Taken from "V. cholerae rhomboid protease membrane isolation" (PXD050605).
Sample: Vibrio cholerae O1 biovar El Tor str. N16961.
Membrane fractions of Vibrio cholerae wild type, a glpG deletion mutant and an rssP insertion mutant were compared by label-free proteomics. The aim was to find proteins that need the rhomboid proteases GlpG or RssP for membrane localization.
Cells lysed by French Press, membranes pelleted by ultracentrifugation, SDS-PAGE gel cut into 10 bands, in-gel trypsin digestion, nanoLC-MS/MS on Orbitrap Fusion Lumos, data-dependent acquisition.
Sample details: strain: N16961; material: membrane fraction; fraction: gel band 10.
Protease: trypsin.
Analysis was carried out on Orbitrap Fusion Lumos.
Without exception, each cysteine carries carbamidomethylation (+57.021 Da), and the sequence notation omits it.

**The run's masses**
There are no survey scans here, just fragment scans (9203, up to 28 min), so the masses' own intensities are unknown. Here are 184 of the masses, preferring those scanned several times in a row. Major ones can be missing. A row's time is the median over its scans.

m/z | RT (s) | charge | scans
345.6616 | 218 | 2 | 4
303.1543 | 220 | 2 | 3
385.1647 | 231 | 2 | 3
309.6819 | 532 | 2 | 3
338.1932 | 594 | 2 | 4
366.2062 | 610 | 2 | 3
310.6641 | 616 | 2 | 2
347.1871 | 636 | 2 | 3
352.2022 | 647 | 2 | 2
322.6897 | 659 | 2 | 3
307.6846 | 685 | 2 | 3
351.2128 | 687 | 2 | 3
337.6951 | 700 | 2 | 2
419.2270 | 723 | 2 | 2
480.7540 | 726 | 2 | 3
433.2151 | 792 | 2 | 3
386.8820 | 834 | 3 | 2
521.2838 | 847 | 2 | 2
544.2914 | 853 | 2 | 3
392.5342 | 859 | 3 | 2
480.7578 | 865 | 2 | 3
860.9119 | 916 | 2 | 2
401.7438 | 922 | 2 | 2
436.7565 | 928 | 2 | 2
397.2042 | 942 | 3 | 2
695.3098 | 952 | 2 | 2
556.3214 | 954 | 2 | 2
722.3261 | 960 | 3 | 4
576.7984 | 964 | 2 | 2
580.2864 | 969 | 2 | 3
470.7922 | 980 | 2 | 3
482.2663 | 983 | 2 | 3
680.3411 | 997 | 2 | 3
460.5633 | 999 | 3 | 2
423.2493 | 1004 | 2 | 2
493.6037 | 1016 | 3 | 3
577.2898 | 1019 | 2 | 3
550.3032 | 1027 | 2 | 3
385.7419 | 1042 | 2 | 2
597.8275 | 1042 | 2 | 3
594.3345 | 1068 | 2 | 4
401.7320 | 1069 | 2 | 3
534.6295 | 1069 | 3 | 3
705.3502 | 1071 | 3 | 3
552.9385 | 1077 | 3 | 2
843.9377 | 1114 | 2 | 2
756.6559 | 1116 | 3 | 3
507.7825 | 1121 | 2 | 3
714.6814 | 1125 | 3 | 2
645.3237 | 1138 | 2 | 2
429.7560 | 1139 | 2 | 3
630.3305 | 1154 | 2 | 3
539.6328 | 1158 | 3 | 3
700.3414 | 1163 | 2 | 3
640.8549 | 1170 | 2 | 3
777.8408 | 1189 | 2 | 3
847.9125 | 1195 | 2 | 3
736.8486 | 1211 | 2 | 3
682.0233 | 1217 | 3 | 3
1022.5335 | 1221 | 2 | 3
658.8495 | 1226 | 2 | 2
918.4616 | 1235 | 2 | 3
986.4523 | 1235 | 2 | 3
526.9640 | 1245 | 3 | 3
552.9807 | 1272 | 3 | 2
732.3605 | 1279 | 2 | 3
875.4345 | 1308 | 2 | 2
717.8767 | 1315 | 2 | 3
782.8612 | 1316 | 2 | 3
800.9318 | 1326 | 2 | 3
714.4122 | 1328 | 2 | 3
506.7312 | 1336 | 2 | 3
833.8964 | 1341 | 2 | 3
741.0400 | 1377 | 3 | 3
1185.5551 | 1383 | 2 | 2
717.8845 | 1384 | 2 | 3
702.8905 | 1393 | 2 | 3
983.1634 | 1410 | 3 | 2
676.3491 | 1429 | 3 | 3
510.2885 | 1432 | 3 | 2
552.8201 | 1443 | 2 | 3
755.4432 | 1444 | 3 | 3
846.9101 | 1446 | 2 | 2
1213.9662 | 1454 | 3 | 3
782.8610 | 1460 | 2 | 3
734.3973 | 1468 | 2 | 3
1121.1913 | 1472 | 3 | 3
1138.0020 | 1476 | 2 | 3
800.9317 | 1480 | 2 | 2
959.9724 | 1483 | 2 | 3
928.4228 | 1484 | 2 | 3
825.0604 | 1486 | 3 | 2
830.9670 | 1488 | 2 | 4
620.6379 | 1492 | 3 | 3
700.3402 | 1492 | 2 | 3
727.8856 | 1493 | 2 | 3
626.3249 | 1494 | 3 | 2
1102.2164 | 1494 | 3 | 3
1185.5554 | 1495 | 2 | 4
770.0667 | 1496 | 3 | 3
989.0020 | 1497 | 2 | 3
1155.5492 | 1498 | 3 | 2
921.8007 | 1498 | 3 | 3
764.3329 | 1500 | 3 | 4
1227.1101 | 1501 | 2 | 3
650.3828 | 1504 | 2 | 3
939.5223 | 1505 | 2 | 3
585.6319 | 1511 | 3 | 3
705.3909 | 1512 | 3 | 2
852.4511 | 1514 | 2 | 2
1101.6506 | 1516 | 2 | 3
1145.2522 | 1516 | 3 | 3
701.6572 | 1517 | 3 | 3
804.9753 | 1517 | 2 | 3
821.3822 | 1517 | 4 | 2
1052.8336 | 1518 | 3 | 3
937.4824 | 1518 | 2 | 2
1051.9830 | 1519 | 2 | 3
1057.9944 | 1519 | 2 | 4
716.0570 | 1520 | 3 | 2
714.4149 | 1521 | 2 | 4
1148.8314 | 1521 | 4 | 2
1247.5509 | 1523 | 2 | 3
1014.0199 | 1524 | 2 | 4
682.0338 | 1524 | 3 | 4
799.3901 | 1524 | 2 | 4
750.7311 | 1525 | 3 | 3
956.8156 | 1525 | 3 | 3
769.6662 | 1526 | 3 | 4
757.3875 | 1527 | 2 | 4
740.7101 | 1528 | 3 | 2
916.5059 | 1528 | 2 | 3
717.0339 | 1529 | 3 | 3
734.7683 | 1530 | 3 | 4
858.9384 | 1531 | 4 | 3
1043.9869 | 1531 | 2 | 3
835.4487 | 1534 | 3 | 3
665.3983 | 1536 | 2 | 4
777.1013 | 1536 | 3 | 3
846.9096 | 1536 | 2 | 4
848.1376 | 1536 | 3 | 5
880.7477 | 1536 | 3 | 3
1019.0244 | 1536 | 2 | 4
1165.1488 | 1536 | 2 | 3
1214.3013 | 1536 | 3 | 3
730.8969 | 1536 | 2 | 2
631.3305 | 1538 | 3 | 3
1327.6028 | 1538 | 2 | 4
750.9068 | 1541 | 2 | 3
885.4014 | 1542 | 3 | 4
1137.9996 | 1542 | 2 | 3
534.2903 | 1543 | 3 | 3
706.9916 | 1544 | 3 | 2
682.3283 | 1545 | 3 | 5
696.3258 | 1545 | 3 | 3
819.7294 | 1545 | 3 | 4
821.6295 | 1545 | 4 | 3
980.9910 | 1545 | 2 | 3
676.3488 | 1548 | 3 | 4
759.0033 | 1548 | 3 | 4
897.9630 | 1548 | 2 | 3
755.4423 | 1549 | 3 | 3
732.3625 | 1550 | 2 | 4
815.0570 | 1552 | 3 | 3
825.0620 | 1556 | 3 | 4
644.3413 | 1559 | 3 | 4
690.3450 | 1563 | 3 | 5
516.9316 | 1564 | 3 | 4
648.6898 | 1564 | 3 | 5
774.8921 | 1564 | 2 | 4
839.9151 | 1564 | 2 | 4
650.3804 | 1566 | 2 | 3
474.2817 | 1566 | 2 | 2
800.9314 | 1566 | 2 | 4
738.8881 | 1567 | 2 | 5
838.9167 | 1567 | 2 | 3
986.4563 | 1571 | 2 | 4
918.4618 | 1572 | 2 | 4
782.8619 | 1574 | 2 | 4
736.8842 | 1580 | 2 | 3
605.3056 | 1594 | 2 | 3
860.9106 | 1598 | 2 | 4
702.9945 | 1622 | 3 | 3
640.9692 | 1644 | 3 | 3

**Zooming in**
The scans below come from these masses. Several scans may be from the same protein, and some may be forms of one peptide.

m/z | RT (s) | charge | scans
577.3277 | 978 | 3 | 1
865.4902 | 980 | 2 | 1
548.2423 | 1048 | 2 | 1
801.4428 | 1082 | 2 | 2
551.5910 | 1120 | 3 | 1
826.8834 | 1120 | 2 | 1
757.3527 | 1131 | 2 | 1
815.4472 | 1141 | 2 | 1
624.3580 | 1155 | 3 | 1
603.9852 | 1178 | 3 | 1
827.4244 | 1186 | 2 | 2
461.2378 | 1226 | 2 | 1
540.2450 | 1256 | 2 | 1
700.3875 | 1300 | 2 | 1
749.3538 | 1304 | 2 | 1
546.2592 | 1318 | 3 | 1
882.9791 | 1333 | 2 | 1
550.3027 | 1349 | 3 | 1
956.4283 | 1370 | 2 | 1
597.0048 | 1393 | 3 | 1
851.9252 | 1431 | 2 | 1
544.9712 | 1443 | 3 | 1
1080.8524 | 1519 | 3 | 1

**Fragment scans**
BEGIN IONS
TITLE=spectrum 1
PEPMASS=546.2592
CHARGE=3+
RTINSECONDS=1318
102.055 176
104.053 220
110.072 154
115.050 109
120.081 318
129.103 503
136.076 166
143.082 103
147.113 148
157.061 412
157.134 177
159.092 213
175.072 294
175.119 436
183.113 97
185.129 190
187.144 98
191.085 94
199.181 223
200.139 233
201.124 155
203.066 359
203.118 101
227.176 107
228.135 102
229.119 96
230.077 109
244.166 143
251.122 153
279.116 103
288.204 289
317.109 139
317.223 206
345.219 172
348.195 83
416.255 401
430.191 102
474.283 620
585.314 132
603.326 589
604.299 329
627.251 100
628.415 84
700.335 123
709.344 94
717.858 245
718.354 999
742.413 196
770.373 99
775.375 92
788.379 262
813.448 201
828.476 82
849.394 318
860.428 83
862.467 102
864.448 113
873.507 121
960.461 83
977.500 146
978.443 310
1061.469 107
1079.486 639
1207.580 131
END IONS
Peptide matches: {"SDNLKTEMDEWIR": "99%"}
Interpreted peaks: imm E = 102.06, imm M = 104.05, imm W = 159.09, a(2) = 175.07, y(1) = 175.12, internal-NL-CO = 200.14, b(2) = 203.07, internal-NL = 228.14, internal-DN = 230.08, y(2) = 288.20, b(3) = 317.11, b(4) = 430.19, y(3) = 474.28, y(4)-H2O = 585.31, y(4) = 603.33, y(9)^2+ = 604.30, y(11)-NH3^2+ = 709.34, y(11)^2+ = 717.86, y(5) = 718.35, b(7)-H2O = 770.37, y(12)^2+ = 775.38, b(7) = 788.38, y(6) = 849.39, y(7) = 978.44, y(8)-H2O = 1061.47, y(8) = 1079.49, y(9) = 1207.58

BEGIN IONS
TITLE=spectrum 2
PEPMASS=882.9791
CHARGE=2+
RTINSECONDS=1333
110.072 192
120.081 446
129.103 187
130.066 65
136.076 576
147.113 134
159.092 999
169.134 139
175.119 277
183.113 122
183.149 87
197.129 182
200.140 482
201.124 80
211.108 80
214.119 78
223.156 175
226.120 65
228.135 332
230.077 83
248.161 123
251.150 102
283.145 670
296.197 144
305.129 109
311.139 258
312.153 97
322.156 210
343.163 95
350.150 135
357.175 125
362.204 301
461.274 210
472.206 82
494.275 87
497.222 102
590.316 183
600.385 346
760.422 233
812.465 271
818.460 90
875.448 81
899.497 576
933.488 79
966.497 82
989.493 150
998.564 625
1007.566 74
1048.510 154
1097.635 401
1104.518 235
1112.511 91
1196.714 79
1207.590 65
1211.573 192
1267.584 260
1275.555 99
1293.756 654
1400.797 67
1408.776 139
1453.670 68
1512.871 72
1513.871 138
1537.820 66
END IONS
Peptide matches: {"NLEDPVVVSPDLGGVVR": "99%"}
Interpreted peaks: y(1) = 175.12, a(2) = 200.14, b(2)-NH3 = 211.11, internal-GGV = 214.12, b(2) = 228.14, internal-PVV = 296.20, internal-DPV = 312.15, internal-DLGG = 343.16, b(3) = 357.18, b(4) = 472.21, y(6) = 600.39, y(8) = 812.47, y(9) = 899.50, y(10) = 998.56, y(11) = 1097.64, y(13) = 1293.76, y(14) = 1408.78, y(15) = 1537.82
Likely co-fragmented peptide: FYWYDNDGLEVNTK (2+), giving y(1) = 147.11, y(2) = 248.16, b(2) = 311.14, y(3) = 362.20, y(4) = 461.27, b(3) = 497.22, y(5) = 590.32, y(7) = 760.42, y(8) = 875.45, y(9) = 989.49, y(10) = 1104.52, y(11) = 1267.58, y(12) = 1453.67

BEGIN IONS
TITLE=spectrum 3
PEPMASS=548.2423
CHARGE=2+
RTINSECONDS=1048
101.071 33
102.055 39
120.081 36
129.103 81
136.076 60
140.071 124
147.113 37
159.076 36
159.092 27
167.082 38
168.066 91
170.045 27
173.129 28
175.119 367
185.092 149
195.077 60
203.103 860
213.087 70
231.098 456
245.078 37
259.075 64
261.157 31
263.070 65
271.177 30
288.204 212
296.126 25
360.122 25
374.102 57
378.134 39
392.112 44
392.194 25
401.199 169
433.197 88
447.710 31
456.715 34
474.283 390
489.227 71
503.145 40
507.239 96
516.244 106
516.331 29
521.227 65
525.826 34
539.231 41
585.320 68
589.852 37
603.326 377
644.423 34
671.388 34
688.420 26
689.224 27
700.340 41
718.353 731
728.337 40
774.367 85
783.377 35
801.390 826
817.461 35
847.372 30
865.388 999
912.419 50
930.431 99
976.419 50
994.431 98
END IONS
Relative to scan 1, the neutral mass is about 541.29 Da lighter. Recurring here: that scan's y(1), y(2), y(3), y(4) and y(5).
Peptide matches: {"TEM[Oxidation]DEWIR": "99%"}
Interpreted peaks: imm E = 102.06, imm W = 159.09, y(1) = 175.12, a(2) = 203.10, b(2)-H2O = 213.09, b(2) = 231.10, internal-DE = 245.08, internal-M[Oxidation]D = 263.07, y(2)-NH3 = 271.18, y(2) = 288.20, b(3)-H2O = 360.12, internal-EM[Oxidation]D-H2O = 374.10, b(3) = 378.13, internal-EM[Oxidation]D = 392.11, y(6)-CH4SO^2+ = 401.20, y(6)^2+ = 433.20, y(3) = 474.28, parent-CH4SO^2+ = 516.24, y(4)-H2O = 585.32, y(4) = 603.33, y(5)-H2O = 700.34, y(5) = 718.35, y(6)-CH4SO = 801.39, y(6)-H2O = 847.37, y(6) = 865.39, y(7)-CH4SO = 930.43, y(7)-H2O = 976.42, y(7) = 994.43

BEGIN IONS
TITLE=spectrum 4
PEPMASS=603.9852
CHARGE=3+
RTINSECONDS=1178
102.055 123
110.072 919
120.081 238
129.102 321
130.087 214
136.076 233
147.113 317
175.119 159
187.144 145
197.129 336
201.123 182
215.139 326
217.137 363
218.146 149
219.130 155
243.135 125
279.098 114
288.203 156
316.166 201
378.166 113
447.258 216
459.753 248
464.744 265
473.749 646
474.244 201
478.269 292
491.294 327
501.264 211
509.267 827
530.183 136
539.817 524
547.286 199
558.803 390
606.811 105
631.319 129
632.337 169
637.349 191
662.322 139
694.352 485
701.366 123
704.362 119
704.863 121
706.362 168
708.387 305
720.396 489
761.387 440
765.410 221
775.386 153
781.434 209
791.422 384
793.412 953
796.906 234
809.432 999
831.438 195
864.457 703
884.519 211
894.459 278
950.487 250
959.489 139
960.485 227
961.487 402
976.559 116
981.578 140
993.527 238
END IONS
Peptide matches: {"RVFAYATHAVFSGNAAK": "99%"}
Interpreted peaks: imm H = 110.07, b(2)-NH3^2+ = 120.08, y(1)-H2O = 129.10, y(1)-NH3 = 130.09, imm Y = 136.08, y(1) = 147.11, y(2)-NH3 = 201.12, y(2) = 218.15, b(8)-H2O^2+ = 464.74, b(8)^2+ = 473.75, y(10)^2+ = 501.26, b(9)^2+ = 509.27, y(6) = 547.29, b(10)^2+ = 558.80, b(11)^2+ = 632.34, b(5) = 637.35, y(7) = 694.35, b(13)^2+ = 704.36, b(13)^2+ M+1 = 704.86, b(6) = 708.39, b(14)^2+ = 761.39, a(7) = 781.43, b(7)-H2O = 791.42, y(8) = 793.41, b(15)^2+ = 796.91, b(7) = 809.43, y(9) = 864.46

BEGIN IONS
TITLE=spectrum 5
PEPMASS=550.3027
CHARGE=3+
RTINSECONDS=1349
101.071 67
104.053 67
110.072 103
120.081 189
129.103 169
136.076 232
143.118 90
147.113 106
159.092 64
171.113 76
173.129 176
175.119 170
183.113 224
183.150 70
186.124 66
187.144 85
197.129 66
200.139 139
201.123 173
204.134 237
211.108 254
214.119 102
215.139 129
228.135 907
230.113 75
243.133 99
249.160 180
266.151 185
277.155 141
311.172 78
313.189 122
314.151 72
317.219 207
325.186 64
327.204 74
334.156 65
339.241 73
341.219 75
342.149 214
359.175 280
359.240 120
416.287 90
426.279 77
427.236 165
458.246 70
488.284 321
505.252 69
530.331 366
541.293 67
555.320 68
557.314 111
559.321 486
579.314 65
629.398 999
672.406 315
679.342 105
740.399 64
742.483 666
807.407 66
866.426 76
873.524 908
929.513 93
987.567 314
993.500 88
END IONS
Peptide matches: {"VTQLTLSSM[Oxidation]LAEAIR": "99%"}
Interpreted peaks: imm Q = 101.07, imm M = 104.05, a(2) = 173.13, y(1) = 175.12, b(2)-H2O = 183.11, b(2) = 201.12, b(3)-H2O = 311.17, y(3) = 359.24, y(4) = 488.28, y(5) = 559.32, y(6) = 672.41, y(9)-CH4SO = 929.51, y(9) = 993.50

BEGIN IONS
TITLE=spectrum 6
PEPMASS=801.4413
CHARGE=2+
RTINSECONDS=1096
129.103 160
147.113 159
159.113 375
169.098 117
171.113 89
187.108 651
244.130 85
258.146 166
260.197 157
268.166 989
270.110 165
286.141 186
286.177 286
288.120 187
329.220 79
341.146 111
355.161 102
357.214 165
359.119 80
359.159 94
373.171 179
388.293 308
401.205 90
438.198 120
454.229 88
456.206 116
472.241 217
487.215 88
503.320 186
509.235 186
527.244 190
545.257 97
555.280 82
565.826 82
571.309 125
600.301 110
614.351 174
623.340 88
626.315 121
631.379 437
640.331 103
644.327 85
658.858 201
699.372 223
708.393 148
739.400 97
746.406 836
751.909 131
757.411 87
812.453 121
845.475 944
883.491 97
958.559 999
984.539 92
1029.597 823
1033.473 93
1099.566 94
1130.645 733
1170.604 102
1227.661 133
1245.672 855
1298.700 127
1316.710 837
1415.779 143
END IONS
Peptide matches: {"VSVADTALVDQDKLK": "99%"}
Interpreted peaks: y(1)-H2O = 129.10, y(1) = 147.11, a(2) = 159.11, b(2)-H2O = 169.10, internal-VA = 171.11, b(2) = 187.11, internal-DK = 244.13, internal-SVA = 258.15, y(2) = 260.20, b(3)-H2O = 268.17, internal-ADT-H2O = 270.11, internal-VAD = 286.14, b(3) = 286.18, internal-ADT = 288.12, a(4) = 329.22, b(4) = 357.21, internal-DQD = 359.12, internal-ADTA = 359.16, internal-SVAD = 373.17, y(3) = 388.29, internal-DTAL = 401.21, b(5)-H2O = 454.23, b(5) = 472.24, internal-DQDK = 487.22, y(4) = 503.32, b(6)-H2O = 555.28, y(10)^2+ = 565.83, y(5)-NH3 = 614.35, y(11)^2+ = 623.34, b(7)-H2O = 626.32, y(5) = 631.38, b(7) = 644.33, y(12)^2+ = 658.86, y(13)^2+ = 708.39, b(8)-H2O = 739.40, y(6) = 746.41, y(14)^2+ = 751.91, b(8) = 757.41, y(7) = 845.48, y(8) = 958.56, y(9) = 1029.60, b(11) = 1099.57, y(10) = 1130.65, y(11)-H2O = 1227.66, y(11) = 1245.67, y(12)-H2O = 1298.70, y(12) = 1316.71, y(13) = 1415.78

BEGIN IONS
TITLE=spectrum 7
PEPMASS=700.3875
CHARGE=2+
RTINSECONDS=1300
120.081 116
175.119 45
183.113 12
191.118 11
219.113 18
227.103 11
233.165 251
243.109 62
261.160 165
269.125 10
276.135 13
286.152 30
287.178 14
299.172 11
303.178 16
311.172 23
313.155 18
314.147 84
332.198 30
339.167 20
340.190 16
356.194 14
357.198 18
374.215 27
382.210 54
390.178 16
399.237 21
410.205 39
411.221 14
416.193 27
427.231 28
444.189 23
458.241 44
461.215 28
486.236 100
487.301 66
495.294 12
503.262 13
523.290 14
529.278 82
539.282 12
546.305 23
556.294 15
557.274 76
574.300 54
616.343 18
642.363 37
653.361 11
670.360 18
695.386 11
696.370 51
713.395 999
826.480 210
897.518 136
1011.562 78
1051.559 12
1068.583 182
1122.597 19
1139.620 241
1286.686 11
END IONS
Peptide matches: {"LFAGNAIPELAQR": "99%"}
Interpreted peaks: imm F = 120.08, y(1) = 175.12, internal-FA-CO = 191.12, internal-FA = 219.11, internal-PE = 227.10, a(2) = 233.17, internal-AGN = 243.11, b(2) = 261.16, internal-FAG = 276.14, y(2)-NH3 = 286.15, internal-NAI = 299.17, y(2) = 303.18, internal-AGNA = 314.15, b(3) = 332.20, internal-IPE = 340.19, internal-GNAI = 356.19, y(6)^2+ = 357.20, y(3) = 374.22, internal-FAGN = 390.18, b(5)-NH3 = 486.24, y(4) = 487.30, b(5) = 503.26, internal-PELAQ = 539.28, a(6) = 546.31, b(6)-H2O = 556.29, b(6)-NH3 = 557.27, b(6) = 574.30, y(5) = 616.34, b(7)-NH3 = 670.36, y(6)-H2O = 695.39, y(6)-NH3 = 696.37, y(6) = 713.40, y(7) = 826.48, y(8) = 897.52, y(9) = 1011.56, y(10)-NH3 = 1051.56, y(10) = 1068.58, y(11)-NH3 = 1122.60, y(11) = 1139.62, y(12) = 1286.69

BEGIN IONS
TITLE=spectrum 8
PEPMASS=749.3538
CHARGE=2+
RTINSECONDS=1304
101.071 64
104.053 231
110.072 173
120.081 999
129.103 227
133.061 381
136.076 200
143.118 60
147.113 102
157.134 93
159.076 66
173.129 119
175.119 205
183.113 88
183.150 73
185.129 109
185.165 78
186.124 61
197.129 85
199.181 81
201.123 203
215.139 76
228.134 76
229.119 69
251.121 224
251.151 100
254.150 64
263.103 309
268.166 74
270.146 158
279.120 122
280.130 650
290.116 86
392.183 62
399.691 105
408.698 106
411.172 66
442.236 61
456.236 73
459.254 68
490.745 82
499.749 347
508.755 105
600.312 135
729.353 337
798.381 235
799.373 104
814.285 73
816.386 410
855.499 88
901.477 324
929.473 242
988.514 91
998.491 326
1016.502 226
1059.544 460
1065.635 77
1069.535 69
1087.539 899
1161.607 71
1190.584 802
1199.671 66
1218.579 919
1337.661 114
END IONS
Peptide matches: {"RISNEESISAMFN": "99%"}
Interpreted peaks: imm M = 104.05, imm F = 120.08, y(1) = 133.06, internal-SA = 159.08, internal-IS-CO = 173.13, internal-IS-H2O = 183.11, internal-IS = 201.12, y(2)-NH3 = 263.10, y(2) = 280.13, internal-SAM = 290.12, b(7)-H2O^2+ = 399.69, b(7)^2+ = 408.70, y(3) = 411.17, b(8)-H2O^2+ = 456.24, b(9)-H2O^2+ = 499.75, b(9)^2+ = 508.76, b(5) = 600.31, b(6) = 729.35, b(7)-H2O = 798.38, b(7) = 816.39, a(8) = 901.48, b(8) = 929.47, a(9) = 988.51, b(9)-H2O = 998.49, b(9) = 1016.50, a(10) = 1059.54, b(10)-H2O = 1069.54, b(10) = 1087.54, a(11) = 1190.58, b(11) = 1218.58

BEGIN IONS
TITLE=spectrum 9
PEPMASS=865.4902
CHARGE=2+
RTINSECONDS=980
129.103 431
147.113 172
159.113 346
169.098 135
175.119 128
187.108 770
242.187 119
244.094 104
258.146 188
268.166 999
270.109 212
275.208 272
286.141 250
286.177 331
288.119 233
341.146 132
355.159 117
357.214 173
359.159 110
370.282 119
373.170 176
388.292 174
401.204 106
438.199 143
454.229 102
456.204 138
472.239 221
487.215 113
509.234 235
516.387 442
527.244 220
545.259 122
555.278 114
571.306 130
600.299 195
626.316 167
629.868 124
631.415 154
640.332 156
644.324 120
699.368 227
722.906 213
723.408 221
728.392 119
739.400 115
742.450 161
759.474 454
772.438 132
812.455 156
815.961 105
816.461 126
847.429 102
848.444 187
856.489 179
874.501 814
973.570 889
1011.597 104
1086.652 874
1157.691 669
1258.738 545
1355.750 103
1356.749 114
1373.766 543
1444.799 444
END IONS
Compared with scan 6, the neutral mass is about 128.10 Da heavier. Recurring here: that scan's b(2), b(3), b(4), b(5), b(7) and y(1). Moved by the same mass: that scan's y(2) to 388.29 (y(3) here), y(3) to 516.39 (y(4) here), y(4) to 631.42 (y(5) here), y(5) to 759.47 (y(6) here), y(6) to 874.50 (y(7) here).
Peptide matches: {"VSVADTALVDQDKLKK": "99%"}
Interpreted peaks: y(1)-H2O = 129.10, y(1) = 147.11, a(2) = 159.11, b(2)-H2O = 169.10, b(2) = 187.11, internal-KL = 242.19, internal-DQ = 244.09, internal-SVA = 258.15, b(3)-H2O = 268.17, internal-ADT-H2O = 270.11, y(2) = 275.21, internal-VAD = 286.14, b(3) = 286.18, internal-ADT = 288.12, b(4) = 357.21, internal-ADTA = 359.16, y(3)-H2O = 370.28, internal-SVAD = 373.17, y(3) = 388.29, internal-DTAL = 401.20, b(5)-H2O = 454.23, b(5) = 472.24, internal-DQDK = 487.22, y(4) = 516.39, b(6)-H2O = 555.28, b(7)-H2O = 626.32, y(11)^2+ = 629.87, y(5) = 631.42, b(7) = 644.32, y(13)^2+ = 722.91, y(13)^2+ M+1 = 723.41, b(14)^2+ = 728.39, b(8)-H2O = 739.40, y(6)-NH3 = 742.45, y(6) = 759.47, y(14)^2+ = 772.44, y(15)^2+ = 815.96, y(15)^2+ M+1 = 816.46, y(7) = 874.50, y(8) = 973.57, y(9) = 1086.65, y(10) = 1157.69, y(11) = 1258.74, y(12)-H2O = 1355.75, y(12)-NH3 = 1356.75, y(12) = 1373.77, y(13) = 1444.80

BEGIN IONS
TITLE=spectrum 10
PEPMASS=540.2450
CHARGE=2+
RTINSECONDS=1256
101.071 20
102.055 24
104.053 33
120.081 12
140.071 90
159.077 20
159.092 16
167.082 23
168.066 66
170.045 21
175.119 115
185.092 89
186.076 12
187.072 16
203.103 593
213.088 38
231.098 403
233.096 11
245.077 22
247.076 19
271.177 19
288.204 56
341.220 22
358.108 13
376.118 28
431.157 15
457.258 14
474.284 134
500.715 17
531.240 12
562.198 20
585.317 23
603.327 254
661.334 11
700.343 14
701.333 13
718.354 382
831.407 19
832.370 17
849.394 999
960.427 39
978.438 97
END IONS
Compared with scan 3, this peptide measures about 15.99 Da lighter. Recurring here: scan 3's b(2), y(1), y(2), y(3), y(4) and y(5). Shifted by that mass: that scan's y(6) to 849.39, y(7) to 978.44.
Peptide matches: {"TEMDEWIR": "99%"}
Interpreted peaks: imm E = 102.06, imm M = 104.05, imm W = 159.09, y(1) = 175.12, a(2) = 203.10, b(2)-H2O = 213.09, b(2) = 231.10, internal-DE = 245.08, internal-MD = 247.08, y(2)-NH3 = 271.18, y(2) = 288.20, internal-EMD-H2O = 358.11, internal-EMD = 376.12, internal-DEW = 431.16, y(3)-NH3 = 457.26, y(3) = 474.28, parent-H2O^2+ = 531.24, internal-MDEW = 562.20, y(4)-H2O = 585.32, y(4) = 603.33, y(5)-H2O = 700.34, y(5)-NH3 = 701.33, y(5) = 718.35, y(6)-NH3 = 832.37, y(6) = 849.39, y(7)-H2O = 960.43, y(7) = 978.44

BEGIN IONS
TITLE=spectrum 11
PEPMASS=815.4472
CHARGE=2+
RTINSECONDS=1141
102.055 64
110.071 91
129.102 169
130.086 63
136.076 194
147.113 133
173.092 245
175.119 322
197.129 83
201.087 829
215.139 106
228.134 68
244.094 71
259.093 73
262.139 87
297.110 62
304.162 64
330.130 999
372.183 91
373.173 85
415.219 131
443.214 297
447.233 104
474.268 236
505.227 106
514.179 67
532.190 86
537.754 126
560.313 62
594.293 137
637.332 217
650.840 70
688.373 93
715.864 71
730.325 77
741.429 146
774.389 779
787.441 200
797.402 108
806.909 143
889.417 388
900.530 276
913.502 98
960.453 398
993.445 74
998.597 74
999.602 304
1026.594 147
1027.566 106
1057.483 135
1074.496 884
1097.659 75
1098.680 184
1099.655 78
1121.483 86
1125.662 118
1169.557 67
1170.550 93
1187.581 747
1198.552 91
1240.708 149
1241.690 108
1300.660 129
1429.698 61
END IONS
Peptide matches: {"LRVSVADTALVDQDK": "90%"}
Interpreted peaks: y(1)-H2O = 129.10, y(1)-NH3 = 130.09, y(1) = 147.11, y(2) = 262.14, y(3)-H2O = 372.18, y(3)-NH3 = 373.17, y(4) = 505.23, b(7) = 741.43, b(9) = 913.50, a(10) = 998.60, b(10) = 1026.59, b(11) = 1125.66, b(12) = 1240.71
Likely co-fragmented peptide: AEEILNADHYGLER (2+), giving y(1) = 175.12, b(2) = 201.09, y(2) = 304.16, b(3) = 330.13, b(4) = 443.21, y(4) = 474.27, y(5) = 637.33, y(6) = 774.39, y(7) = 889.42, y(8) = 960.45, y(9) = 1074.50, y(10) = 1187.58, y(11) = 1300.66, y(12) = 1429.70

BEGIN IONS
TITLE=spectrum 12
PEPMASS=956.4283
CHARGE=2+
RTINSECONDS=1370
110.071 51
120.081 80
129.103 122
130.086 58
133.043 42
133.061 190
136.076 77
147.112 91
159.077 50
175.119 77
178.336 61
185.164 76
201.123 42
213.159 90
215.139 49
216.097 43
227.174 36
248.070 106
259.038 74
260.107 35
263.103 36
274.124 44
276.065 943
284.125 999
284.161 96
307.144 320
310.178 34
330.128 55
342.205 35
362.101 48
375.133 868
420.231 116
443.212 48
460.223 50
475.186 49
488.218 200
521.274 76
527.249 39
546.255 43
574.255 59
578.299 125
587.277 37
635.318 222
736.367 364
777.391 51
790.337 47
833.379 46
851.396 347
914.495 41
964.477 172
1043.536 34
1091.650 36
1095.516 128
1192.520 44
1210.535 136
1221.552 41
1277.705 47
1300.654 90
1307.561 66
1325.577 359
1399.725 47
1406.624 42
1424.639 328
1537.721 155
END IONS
Peptide matches: {"DCVIVDDMIDTGGTLCK": "99%"}
Interpreted peaks: y(1)-H2O = 129.10, y(1)-NH3 = 130.09, imm C(cam) = 133.04, y(1) = 147.11, internal-TG = 159.08, internal-VI-CO = 185.16, internal-VI = 213.16, internal-TL = 215.14, internal-TGG = 216.10, a(2) = 248.07, internal-CV = 260.11, internal-LC = 274.12, b(2) = 276.07, y(2) = 307.14, internal-VDD = 330.13, internal-DDM = 362.10, b(3) = 375.13, y(3) = 420.23, internal-IVDD = 443.21, a(4) = 460.22, internal-DDMI = 475.19, b(4) = 488.22, y(4) = 521.27, y(5) = 578.30, y(6) = 635.32, y(7) = 736.37, y(8)-H2O = 833.38, y(8) = 851.40, y(9) = 964.48, y(10) = 1095.52, y(11)-H2O = 1192.52, y(11) = 1210.54, y(12)-H2O = 1307.56, y(12) = 1325.58, y(13)-H2O = 1406.62, y(13) = 1424.64, y(14) = 1537.72

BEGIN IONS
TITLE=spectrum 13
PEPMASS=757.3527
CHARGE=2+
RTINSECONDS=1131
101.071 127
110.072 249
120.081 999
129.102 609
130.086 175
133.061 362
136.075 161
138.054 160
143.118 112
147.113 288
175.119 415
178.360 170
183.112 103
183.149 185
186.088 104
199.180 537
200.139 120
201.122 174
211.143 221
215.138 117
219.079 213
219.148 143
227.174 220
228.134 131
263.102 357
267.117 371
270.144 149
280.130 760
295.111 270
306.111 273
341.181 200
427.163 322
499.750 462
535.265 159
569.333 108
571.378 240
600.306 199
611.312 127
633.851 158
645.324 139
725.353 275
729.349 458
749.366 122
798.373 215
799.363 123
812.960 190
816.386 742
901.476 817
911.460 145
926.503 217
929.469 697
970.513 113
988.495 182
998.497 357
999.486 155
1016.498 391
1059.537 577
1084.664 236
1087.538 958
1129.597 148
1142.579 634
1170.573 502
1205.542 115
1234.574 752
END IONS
Relative to scan 8, this peptide measures about 16.00 Da heavier. The peaks in common include scan 8's b(5), b(6), b(7), b(8), b(9), b(10), y(1) and y(2). Shifted by that mass: that scan's b(11) to 1234.57, y(3) to 427.16.
Peptide matches: {"RISNEESISAM[Oxidation]FN": "99%"}
Interpreted peaks: imm F = 120.08, y(1) = 133.06, internal-IS-H2O = 183.11, internal-IS = 201.12, internal-AM[Oxidation] = 219.08, y(2)-NH3 = 263.10, internal-M[Oxidation]F-CO = 267.12, y(2) = 280.13, internal-M[Oxidation]F = 295.11, internal-SAM[Oxidation] = 306.11, y(3) = 427.16, b(9)-H2O^2+ = 499.75, b(10)-H2O^2+ = 535.27, b(5) = 600.31, parent-CH4SO^2+ = 725.35, b(6) = 729.35, b(7)-H2O = 798.37, b(7)-NH3 = 799.36, b(7) = 816.39, a(8) = 901.48, b(8)-H2O = 911.46, b(8) = 929.47, b(9)-H2O = 998.50, b(9) = 1016.50, a(10) = 1059.54, b(10) = 1087.54, b(11)-CH4SO = 1170.57, b(11) = 1234.57

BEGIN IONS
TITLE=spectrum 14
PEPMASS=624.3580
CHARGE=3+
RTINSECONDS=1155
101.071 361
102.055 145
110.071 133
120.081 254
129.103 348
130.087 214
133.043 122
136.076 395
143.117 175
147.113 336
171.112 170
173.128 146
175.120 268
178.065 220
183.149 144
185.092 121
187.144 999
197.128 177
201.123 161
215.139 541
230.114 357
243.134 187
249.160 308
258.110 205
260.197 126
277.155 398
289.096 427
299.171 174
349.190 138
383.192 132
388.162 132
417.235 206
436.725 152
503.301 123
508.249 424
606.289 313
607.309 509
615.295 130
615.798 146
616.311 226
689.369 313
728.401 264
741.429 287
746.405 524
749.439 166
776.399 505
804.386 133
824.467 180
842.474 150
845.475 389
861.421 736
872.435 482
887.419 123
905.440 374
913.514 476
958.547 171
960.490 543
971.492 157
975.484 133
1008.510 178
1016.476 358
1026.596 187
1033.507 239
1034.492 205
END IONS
Against scan 11, the neutral mass is about 241.17 Da heavier. Shared peaks include scan 11's b(7), b(9), b(10) and y(1). Shifted by that mass: scan 11's y(4) to 746.41 (y(6) here).
Peptide matches: {"LRVSVADTALVDQDKLK": "90%"}
Interpreted peaks: imm Q = 101.07, y(1)-H2O = 129.10, y(1)-NH3 = 130.09, y(1) = 147.11, y(2) = 260.20, y(6)-H2O = 728.40, b(7) = 741.43, y(6) = 746.41, b(8)-H2O = 824.47, b(8) = 842.47, y(7) = 845.48, b(9) = 913.51, b(10) = 1026.60

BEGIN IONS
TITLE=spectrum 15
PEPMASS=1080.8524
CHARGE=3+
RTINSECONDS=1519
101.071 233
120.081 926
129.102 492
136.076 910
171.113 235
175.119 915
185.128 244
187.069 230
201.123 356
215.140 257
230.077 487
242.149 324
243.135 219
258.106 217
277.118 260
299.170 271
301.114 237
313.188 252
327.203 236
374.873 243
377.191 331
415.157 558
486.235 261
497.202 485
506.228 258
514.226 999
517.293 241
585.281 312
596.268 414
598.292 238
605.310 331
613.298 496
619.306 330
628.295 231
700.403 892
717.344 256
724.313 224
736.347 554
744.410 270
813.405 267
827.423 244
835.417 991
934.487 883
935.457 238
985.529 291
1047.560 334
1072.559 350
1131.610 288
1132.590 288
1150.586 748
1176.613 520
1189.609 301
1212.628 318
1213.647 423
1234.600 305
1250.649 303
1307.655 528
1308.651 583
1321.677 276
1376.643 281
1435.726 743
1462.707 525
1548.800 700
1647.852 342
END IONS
Peptide matches: {"GSDVFIIQSTCAPTNDNLMELVVMIDAMR": "90%"}
Interpreted peaks: imm Q = 101.07, imm F = 120.08, y(1) = 175.12, y(3) = 377.19, b(5) = 506.23, y(5) = 605.31, b(6) = 619.31, y(6) = 736.35, y(7) = 835.42, y(8) = 934.49, y(9) = 1047.56, y(10) = 1176.61, y(11) = 1307.66, y(11) M+1 = 1308.65, b(13) = 1376.64
Likely co-fragmented peptide: DNANVVIDAVCFVQVIDAAK (2+), giving b(2) = 230.08, b(3) = 301.11, b(4) = 415.16, b(5) = 514.23, b(6) = 613.30, y(10) = 1150.59, y(13) = 1435.73, y(14) = 1548.80

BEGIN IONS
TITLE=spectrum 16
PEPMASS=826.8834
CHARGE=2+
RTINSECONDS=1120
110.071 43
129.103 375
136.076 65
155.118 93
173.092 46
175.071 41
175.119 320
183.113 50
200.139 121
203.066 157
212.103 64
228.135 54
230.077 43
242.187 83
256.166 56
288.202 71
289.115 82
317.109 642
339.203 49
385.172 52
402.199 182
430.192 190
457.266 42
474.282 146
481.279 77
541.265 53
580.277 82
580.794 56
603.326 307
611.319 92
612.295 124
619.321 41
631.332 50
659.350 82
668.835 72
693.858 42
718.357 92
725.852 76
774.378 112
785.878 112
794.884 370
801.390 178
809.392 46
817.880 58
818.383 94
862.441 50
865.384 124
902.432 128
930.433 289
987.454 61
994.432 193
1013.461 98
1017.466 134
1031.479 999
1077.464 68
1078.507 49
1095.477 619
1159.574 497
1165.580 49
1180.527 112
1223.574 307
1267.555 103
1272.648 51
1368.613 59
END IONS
Relative to scan 1, the neutral mass is about 16.00 Da heavier. Recurring here: that scan's b(2), b(3), b(4), y(1), y(2), y(3), y(4) and y(5). Moved by the same mass, divided by the ion's charge: that scan's y(6) to 865.38, y(7) to 994.43, y(8) to 1095.48, y(9) to 1223.57, y(9)^2+ to 612.30.
Peptide matches: {"SDNLKTEM[Oxidation]DEWIR": "99%"}
Interpreted peaks: a(2) = 175.07, y(1) = 175.12, internal-NL-CO = 200.14, b(2) = 203.07, internal-NL = 228.14, internal-DN = 230.08, internal-LK = 242.19, y(2) = 288.20, a(3) = 289.12, b(3) = 317.11, a(4) = 402.20, b(4) = 430.19, y(3) = 474.28, b(5)-NH3 = 541.27, y(4) = 603.33, y(9)^2+ = 612.30, y(10)^2+ = 668.84, y(11)-CH4SO^2+ = 693.86, y(5) = 718.36, y(11)^2+ = 725.85, parent-CH4SO^2+ = 794.88, y(6)-CH4SO = 801.39, parent-H2O^2+ = 817.88, parent-H2O^2+ M+1 = 818.38, y(6) = 865.38, y(7)-CH4SO = 930.43, y(7) = 994.43, y(8)-CH4SO = 1031.48, y(8)-H2O = 1077.46, y(8) = 1095.48, y(9)-CH4SO = 1159.57, y(9) = 1223.57

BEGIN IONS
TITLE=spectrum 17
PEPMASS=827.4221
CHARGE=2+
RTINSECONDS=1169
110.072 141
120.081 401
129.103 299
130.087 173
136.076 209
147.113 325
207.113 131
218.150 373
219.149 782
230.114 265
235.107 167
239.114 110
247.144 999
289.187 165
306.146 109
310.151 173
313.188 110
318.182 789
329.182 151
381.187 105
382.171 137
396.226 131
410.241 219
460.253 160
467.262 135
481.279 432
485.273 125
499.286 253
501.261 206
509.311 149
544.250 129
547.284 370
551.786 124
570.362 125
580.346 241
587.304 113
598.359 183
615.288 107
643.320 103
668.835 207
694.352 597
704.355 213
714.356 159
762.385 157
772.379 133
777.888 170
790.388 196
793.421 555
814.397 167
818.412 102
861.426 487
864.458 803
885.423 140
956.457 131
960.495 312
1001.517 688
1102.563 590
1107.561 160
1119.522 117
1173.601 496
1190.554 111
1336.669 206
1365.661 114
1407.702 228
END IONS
Against scan 4, this peptide measures about 156.10 Da lighter. Shared peaks include that scan's y(1), y(2), y(6), y(7), y(8), y(9) and y(10)^2+.
Peptide matches: {"VFAYATHAVFSGNAAK": "99%"}
Interpreted peaks: imm H = 110.07, imm F = 120.08, y(1)-H2O = 129.10, y(1)-NH3 = 130.09, imm Y = 136.08, y(1) = 147.11, internal-AY-CO = 207.11, y(2) = 218.15, a(2) = 219.15, internal-AY = 235.11, internal-TH = 239.11, b(2) = 247.14, y(3) = 289.19, internal-AYA = 306.15, internal-ATH = 310.15, b(3) = 318.18, internal-ATHA = 381.19, y(5) = 460.25, y(10)^2+ = 501.26, y(6) = 547.28, y(11)^2+ = 551.79, y(12)^2+ = 587.30, y(13)^2+ = 668.84, y(7) = 694.35, y(14)^2+ = 704.36, b(7)-H2O = 772.38, y(15)^2+ = 777.89, b(7) = 790.39, y(8) = 793.42, parent-H2O^2+ = 818.41, b(8) = 861.43, y(9) = 864.46, b(9) = 960.50, y(10) = 1001.52, y(11) = 1102.56, b(10) = 1107.56, y(12) = 1173.60, y(13) = 1336.67, b(13) = 1365.66, y(14) = 1407.70

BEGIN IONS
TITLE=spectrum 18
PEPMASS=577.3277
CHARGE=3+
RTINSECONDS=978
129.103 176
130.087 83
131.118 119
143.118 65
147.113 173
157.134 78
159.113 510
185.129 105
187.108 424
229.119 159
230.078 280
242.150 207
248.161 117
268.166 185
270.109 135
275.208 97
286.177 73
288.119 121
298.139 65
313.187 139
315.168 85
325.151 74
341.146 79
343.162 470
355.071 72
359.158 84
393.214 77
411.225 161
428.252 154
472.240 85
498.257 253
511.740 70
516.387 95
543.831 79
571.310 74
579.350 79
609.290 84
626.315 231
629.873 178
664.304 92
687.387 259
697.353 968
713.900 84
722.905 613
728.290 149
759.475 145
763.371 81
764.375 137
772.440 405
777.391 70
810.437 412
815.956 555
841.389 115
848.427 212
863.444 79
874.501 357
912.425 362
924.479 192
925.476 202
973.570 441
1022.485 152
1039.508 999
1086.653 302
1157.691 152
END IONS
The same neutral mass as scan 9, in a different charge state and at about the same time. Shared peaks include scan 9's y(7), y(8), y(9), y(10), y(11)^2+, y(13)^2+, y(14)^2+ and y(15)^2+.
Peptide matches: {"VSVADTALVDQDKLKK": "99%"}
Interpreted peaks: y(1)-H2O = 129.10, y(1)-NH3 = 130.09, y(1) = 147.11, internal-AL-CO = 157.13, a(2) = 159.11, internal-AL = 185.13, b(2) = 187.11, b(3)-H2O = 268.17, internal-ADT-H2O = 270.11, y(2) = 275.21, b(3) = 286.18, internal-ADT = 288.12, internal-ADTA = 359.16, b(5) = 472.24, y(4) = 516.39, y(9)^2+ = 543.83, y(10)^2+ = 579.35, b(7)-H2O = 626.32, y(11)^2+ = 629.87, y(12)^2+ = 687.39, y(13)-H2O^2+ = 713.90, y(13)^2+ = 722.91, y(6) = 759.48, y(14)^2+ = 772.44, y(15)^2+ = 815.96, y(7) = 874.50, y(8) = 973.57, y(9) = 1086.65, y(10) = 1157.69
Likely co-fragmented peptide: IDNIAQSYTK (2+), giving b(2) = 229.12, y(2) = 248.16, b(3) = 343.16, y(3) = 411.23, y(4) = 498.26, y(6) = 697.35, y(7) = 810.44, y(8) = 924.48, y(9) = 1039.51

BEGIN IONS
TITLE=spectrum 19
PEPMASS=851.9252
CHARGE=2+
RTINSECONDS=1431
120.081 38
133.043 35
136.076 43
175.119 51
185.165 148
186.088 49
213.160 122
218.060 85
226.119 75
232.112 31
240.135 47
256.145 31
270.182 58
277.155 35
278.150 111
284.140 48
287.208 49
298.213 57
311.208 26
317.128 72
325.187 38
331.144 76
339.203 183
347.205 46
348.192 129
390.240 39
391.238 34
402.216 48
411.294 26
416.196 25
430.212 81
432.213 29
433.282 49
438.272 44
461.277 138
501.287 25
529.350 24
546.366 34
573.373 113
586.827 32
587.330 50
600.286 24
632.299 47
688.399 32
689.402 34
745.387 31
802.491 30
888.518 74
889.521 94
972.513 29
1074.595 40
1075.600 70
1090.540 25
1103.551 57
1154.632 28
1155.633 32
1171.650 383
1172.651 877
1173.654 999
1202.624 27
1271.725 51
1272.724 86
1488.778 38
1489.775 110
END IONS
Peptide matches: {"ANVSEVMNLIGDVEGR": "90%"}
Interpreted peaks: y(1) = 175.12, b(2) = 186.09, y(6) = 632.30, y(7) = 745.39, y(9) = 972.51, y(10) = 1103.55, y(11) = 1202.62
Likely co-fragmented peptide: VLGCVPWSIDLIATR (2+), giving b(2) = 213.16, b(3) = 270.18, y(3) = 347.21, b(4) = 430.21, y(5) = 573.37, y(6) = 688.40, y(8) = 888.52, y(9) = 1074.60, y(10) = 1171.65

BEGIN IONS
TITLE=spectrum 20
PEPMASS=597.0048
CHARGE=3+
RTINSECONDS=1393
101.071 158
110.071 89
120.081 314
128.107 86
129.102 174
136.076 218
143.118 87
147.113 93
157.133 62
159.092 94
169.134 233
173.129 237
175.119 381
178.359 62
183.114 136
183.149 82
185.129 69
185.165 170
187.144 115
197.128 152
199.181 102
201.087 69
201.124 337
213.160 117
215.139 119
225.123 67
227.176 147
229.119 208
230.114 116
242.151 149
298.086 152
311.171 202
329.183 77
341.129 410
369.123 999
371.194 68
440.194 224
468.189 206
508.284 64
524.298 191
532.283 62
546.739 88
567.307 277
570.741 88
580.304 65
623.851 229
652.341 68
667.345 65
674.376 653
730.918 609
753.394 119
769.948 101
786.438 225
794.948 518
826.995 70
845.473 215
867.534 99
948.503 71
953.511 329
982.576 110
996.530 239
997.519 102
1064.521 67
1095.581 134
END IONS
Peptide matches: {"VTQLTLSSMLAEAIRR": "90%"}
Interpreted peaks: imm Q = 101.07, a(2) = 173.13, y(1) = 175.12, b(2)-H2O = 183.11, b(2) = 201.12, b(3)-H2O = 311.17, b(3) = 329.18, y(10)^2+ = 567.31, y(11)^2+ = 623.85, y(12)^2+ = 674.38, y(13)^2+ = 730.92, y(14)-NH3^2+ = 786.44, y(14)^2+ = 794.95, y(15)^2+ = 845.47

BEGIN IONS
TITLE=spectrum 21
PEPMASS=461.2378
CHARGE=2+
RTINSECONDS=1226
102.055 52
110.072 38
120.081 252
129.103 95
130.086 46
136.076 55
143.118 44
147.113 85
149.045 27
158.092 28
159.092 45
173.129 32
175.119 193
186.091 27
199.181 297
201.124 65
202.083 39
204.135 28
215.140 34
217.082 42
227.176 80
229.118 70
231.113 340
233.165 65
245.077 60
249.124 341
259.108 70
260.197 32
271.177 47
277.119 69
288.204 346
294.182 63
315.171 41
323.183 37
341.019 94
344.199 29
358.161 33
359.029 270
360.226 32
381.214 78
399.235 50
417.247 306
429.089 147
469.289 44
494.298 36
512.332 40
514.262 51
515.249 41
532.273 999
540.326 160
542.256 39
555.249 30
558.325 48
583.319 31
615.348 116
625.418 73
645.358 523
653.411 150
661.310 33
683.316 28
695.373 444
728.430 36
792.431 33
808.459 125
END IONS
Peptide matches: {"EFIDELR": "99%"}
Interpreted peaks: a(1) = 102.06, imm F = 120.08, y(1)-NH3 = 158.09, y(1) = 175.12, internal-ID-CO = 201.12, internal-DE-CO = 217.08, internal-ID = 229.12, internal-DE = 245.08, a(2) = 249.12, b(2)-H2O = 259.11, y(2)-NH3 = 271.18, b(2) = 277.12, y(2) = 288.20, y(5)^2+ = 323.18, internal-IDE = 358.16, y(3)-H2O = 399.24, y(3) = 417.25, y(4)-H2O = 514.26, y(4)-NH3 = 515.25, y(4) = 532.27, y(5) = 645.36, y(6) = 792.43
Likely co-fragmented peptide: LLSNLSFK (2+), giving y(1) = 147.11, b(2) = 227.18, y(2) = 294.18, y(3) = 381.21, y(4) = 494.30, y(6) = 695.37, y(7) = 808.46

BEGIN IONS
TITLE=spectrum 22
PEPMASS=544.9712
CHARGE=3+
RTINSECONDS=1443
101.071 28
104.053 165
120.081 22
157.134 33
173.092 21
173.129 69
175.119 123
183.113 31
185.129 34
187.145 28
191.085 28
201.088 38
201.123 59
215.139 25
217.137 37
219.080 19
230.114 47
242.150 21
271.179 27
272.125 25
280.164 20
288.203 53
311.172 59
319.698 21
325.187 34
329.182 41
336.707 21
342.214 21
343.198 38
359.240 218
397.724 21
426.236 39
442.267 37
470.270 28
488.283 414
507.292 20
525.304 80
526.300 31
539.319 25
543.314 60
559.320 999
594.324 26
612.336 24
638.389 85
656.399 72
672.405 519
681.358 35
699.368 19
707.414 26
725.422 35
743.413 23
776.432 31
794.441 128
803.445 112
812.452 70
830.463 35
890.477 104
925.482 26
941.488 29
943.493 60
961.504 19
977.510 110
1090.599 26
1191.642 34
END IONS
Against scan 5, the neutral mass is about 15.99 Da lighter. Recurring here: that scan's b(2), y(1), y(3), y(4), y(5) and y(6). Shifted by that mass: that scan's y(9) to 977.51.
Peptide matches: {"VTQLTLSSMLAEAIR": "99%"}
Interpreted peaks: imm Q = 101.07, imm M = 104.05, internal-LA-CO = 157.13, internal-AE-CO = 173.09, a(2) = 173.13, y(1) = 175.12, b(2)-H2O = 183.11, internal-LA = 185.13, internal-LT-CO = 187.15, internal-SM-CO = 191.09, internal-AE = 201.09, b(2) = 201.12, internal-LT = 215.14, internal-SM = 219.08, internal-TQ = 230.11, internal-QL = 242.15, y(2)-NH3 = 271.18, internal-AEA = 272.13, y(5)^2+ = 280.16, y(2) = 288.20, b(3)-H2O = 311.17, internal-TQL-H2O = 325.19, b(3) = 329.18, y(6)^2+ = 336.71, y(3)-NH3 = 342.21, internal-TQL = 343.20, y(3) = 359.24, b(4) = 442.27, y(4)-H2O = 470.27, y(4) = 488.28, b(5)-H2O = 525.30, b(5) = 543.31, y(5) = 559.32, b(6)-H2O = 638.39, b(6) = 656.40, y(6) = 672.41, b(7)-H2O = 725.42, y(7) = 803.45, b(8)-H2O = 812.45, b(8) = 830.46, y(8) = 890.48, b(9)-H2O = 943.49, b(9) = 961.50, y(9) = 977.51, y(10) = 1090.60, y(11) = 1191.64

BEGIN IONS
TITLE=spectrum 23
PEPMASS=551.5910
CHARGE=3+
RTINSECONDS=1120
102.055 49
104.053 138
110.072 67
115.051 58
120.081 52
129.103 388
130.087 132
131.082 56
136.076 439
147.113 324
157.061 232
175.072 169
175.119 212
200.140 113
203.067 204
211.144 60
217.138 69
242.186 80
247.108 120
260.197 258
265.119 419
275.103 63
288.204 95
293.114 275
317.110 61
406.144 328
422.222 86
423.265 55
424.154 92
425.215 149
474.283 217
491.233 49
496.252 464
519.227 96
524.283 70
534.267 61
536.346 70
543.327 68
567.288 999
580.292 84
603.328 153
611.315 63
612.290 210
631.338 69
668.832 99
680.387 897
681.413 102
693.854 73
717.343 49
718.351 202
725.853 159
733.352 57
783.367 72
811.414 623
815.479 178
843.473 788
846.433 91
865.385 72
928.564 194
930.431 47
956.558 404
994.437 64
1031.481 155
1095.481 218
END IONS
The same neutral mass as scan 16, in a different charge state and at about the same time. Recurring here: that scan's y(4), y(5), y(6), y(7), y(8), y(9)^2+, y(10)^2+ and y(11)^2+.
Peptide matches: {"SDNLKTEM[Oxidation]DEWIR": "99%"}
Interpreted peaks: imm E = 102.06, imm M = 104.05, a(2) = 175.07, y(1) = 175.12, b(2) = 203.07, y(2) = 288.20, b(3) = 317.11, y(3) = 474.28, y(9)-CH4SO^2+ = 580.29, y(4) = 603.33, y(9)^2+ = 612.29, y(10)^2+ = 668.83, y(11)-CH4SO^2+ = 693.85, y(11)-NH3^2+ = 717.34, y(5) = 718.35, y(11)^2+ = 725.85, y(12)^2+ = 783.37, y(6) = 865.39, y(7)-CH4SO = 930.43, y(7) = 994.44, y(8)-CH4SO = 1031.48, y(8) = 1095.48

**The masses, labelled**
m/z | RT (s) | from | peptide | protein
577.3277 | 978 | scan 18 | VSVADTALVDQDKLKK | PTS system glucose-specific EIICB component (Q9KQI5)
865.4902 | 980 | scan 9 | VSVADTALVDQDKLKK | PTS system glucose-specific EIICB component (Q9KQI5)
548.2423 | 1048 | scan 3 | TEM[Oxidation]DEWIR | PTS system glucose-specific EIICB component (Q9KQI5)
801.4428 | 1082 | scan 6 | VSVADTALVDQDKLK | PTS system glucose-specific EIICB component (Q9KQI5)
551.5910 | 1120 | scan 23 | SDNLKTEM[Oxidation]DEWIR | PTS system glucose-specific EIICB component (Q9KQI5)
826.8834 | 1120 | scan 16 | SDNLKTEM[Oxidation]DEWIR | PTS system glucose-specific EIICB component (Q9KQI5)
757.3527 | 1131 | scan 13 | RISNEESISAM[Oxidation]FN | prs
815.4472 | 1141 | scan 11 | LRVSVADTALVDQDK | PTS system glucose-specific EIICB component (Q9KQI5)
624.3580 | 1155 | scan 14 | LRVSVADTALVDQDKLK | PTS system glucose-specific EIICB component (Q9KQI5)
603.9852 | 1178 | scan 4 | RVFAYATHAVFSGNAAK | prs
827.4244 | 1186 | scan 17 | VFAYATHAVFSGNAAK | prs
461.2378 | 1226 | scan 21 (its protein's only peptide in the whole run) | EFIDELR | L-serine dehydratase (Q9KSF6) (rests on one peptide)
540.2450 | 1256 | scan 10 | TEMDEWIR | PTS system glucose-specific EIICB component (Q9KQI5)
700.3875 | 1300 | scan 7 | LFAGNAIPELAQR | prs
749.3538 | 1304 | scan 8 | RISNEESISAMFN | prs
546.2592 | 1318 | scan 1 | SDNLKTEMDEWIR | PTS system glucose-specific EIICB component (Q9KQI5)
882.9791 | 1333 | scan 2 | NLEDPVVVSPDLGGVVR | prs
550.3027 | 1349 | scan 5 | VTQLTLSSM[Oxidation]LAEAIR | prs
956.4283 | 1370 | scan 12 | DCVIVDDMIDTGGTLCK | prs
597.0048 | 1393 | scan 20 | VTQLTLSSMLAEAIRR | prs
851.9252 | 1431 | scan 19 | ANVSEVMNLIGDVEGR | prs
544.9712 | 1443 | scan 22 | VTQLTLSSMLAEAIR | prs
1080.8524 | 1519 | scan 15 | GSDVFIIQSTCAPTNDNLMELVVMIDAMR | prs

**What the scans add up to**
- Scans 1, 3, 6, 9, 10, 11, 14, 16, 18 and 23: 6 peptides of PTS system glucose-specific EIICB component (VC_2013, Q9KQI5). These scans cover residues 447-464 and 485-497 of its 500 residues.
- Scans 2, 4, 5, 7, 8, 12, 13, 15, 17, 19, 20 and 22: 10 peptides of Ribose-phosphate pyrophosphokinase (prs, Q9KQ22). These scans cover residues 6-18, 50-78, 160-176, 199-231, 243-259 and 287-314 of its 314 residues.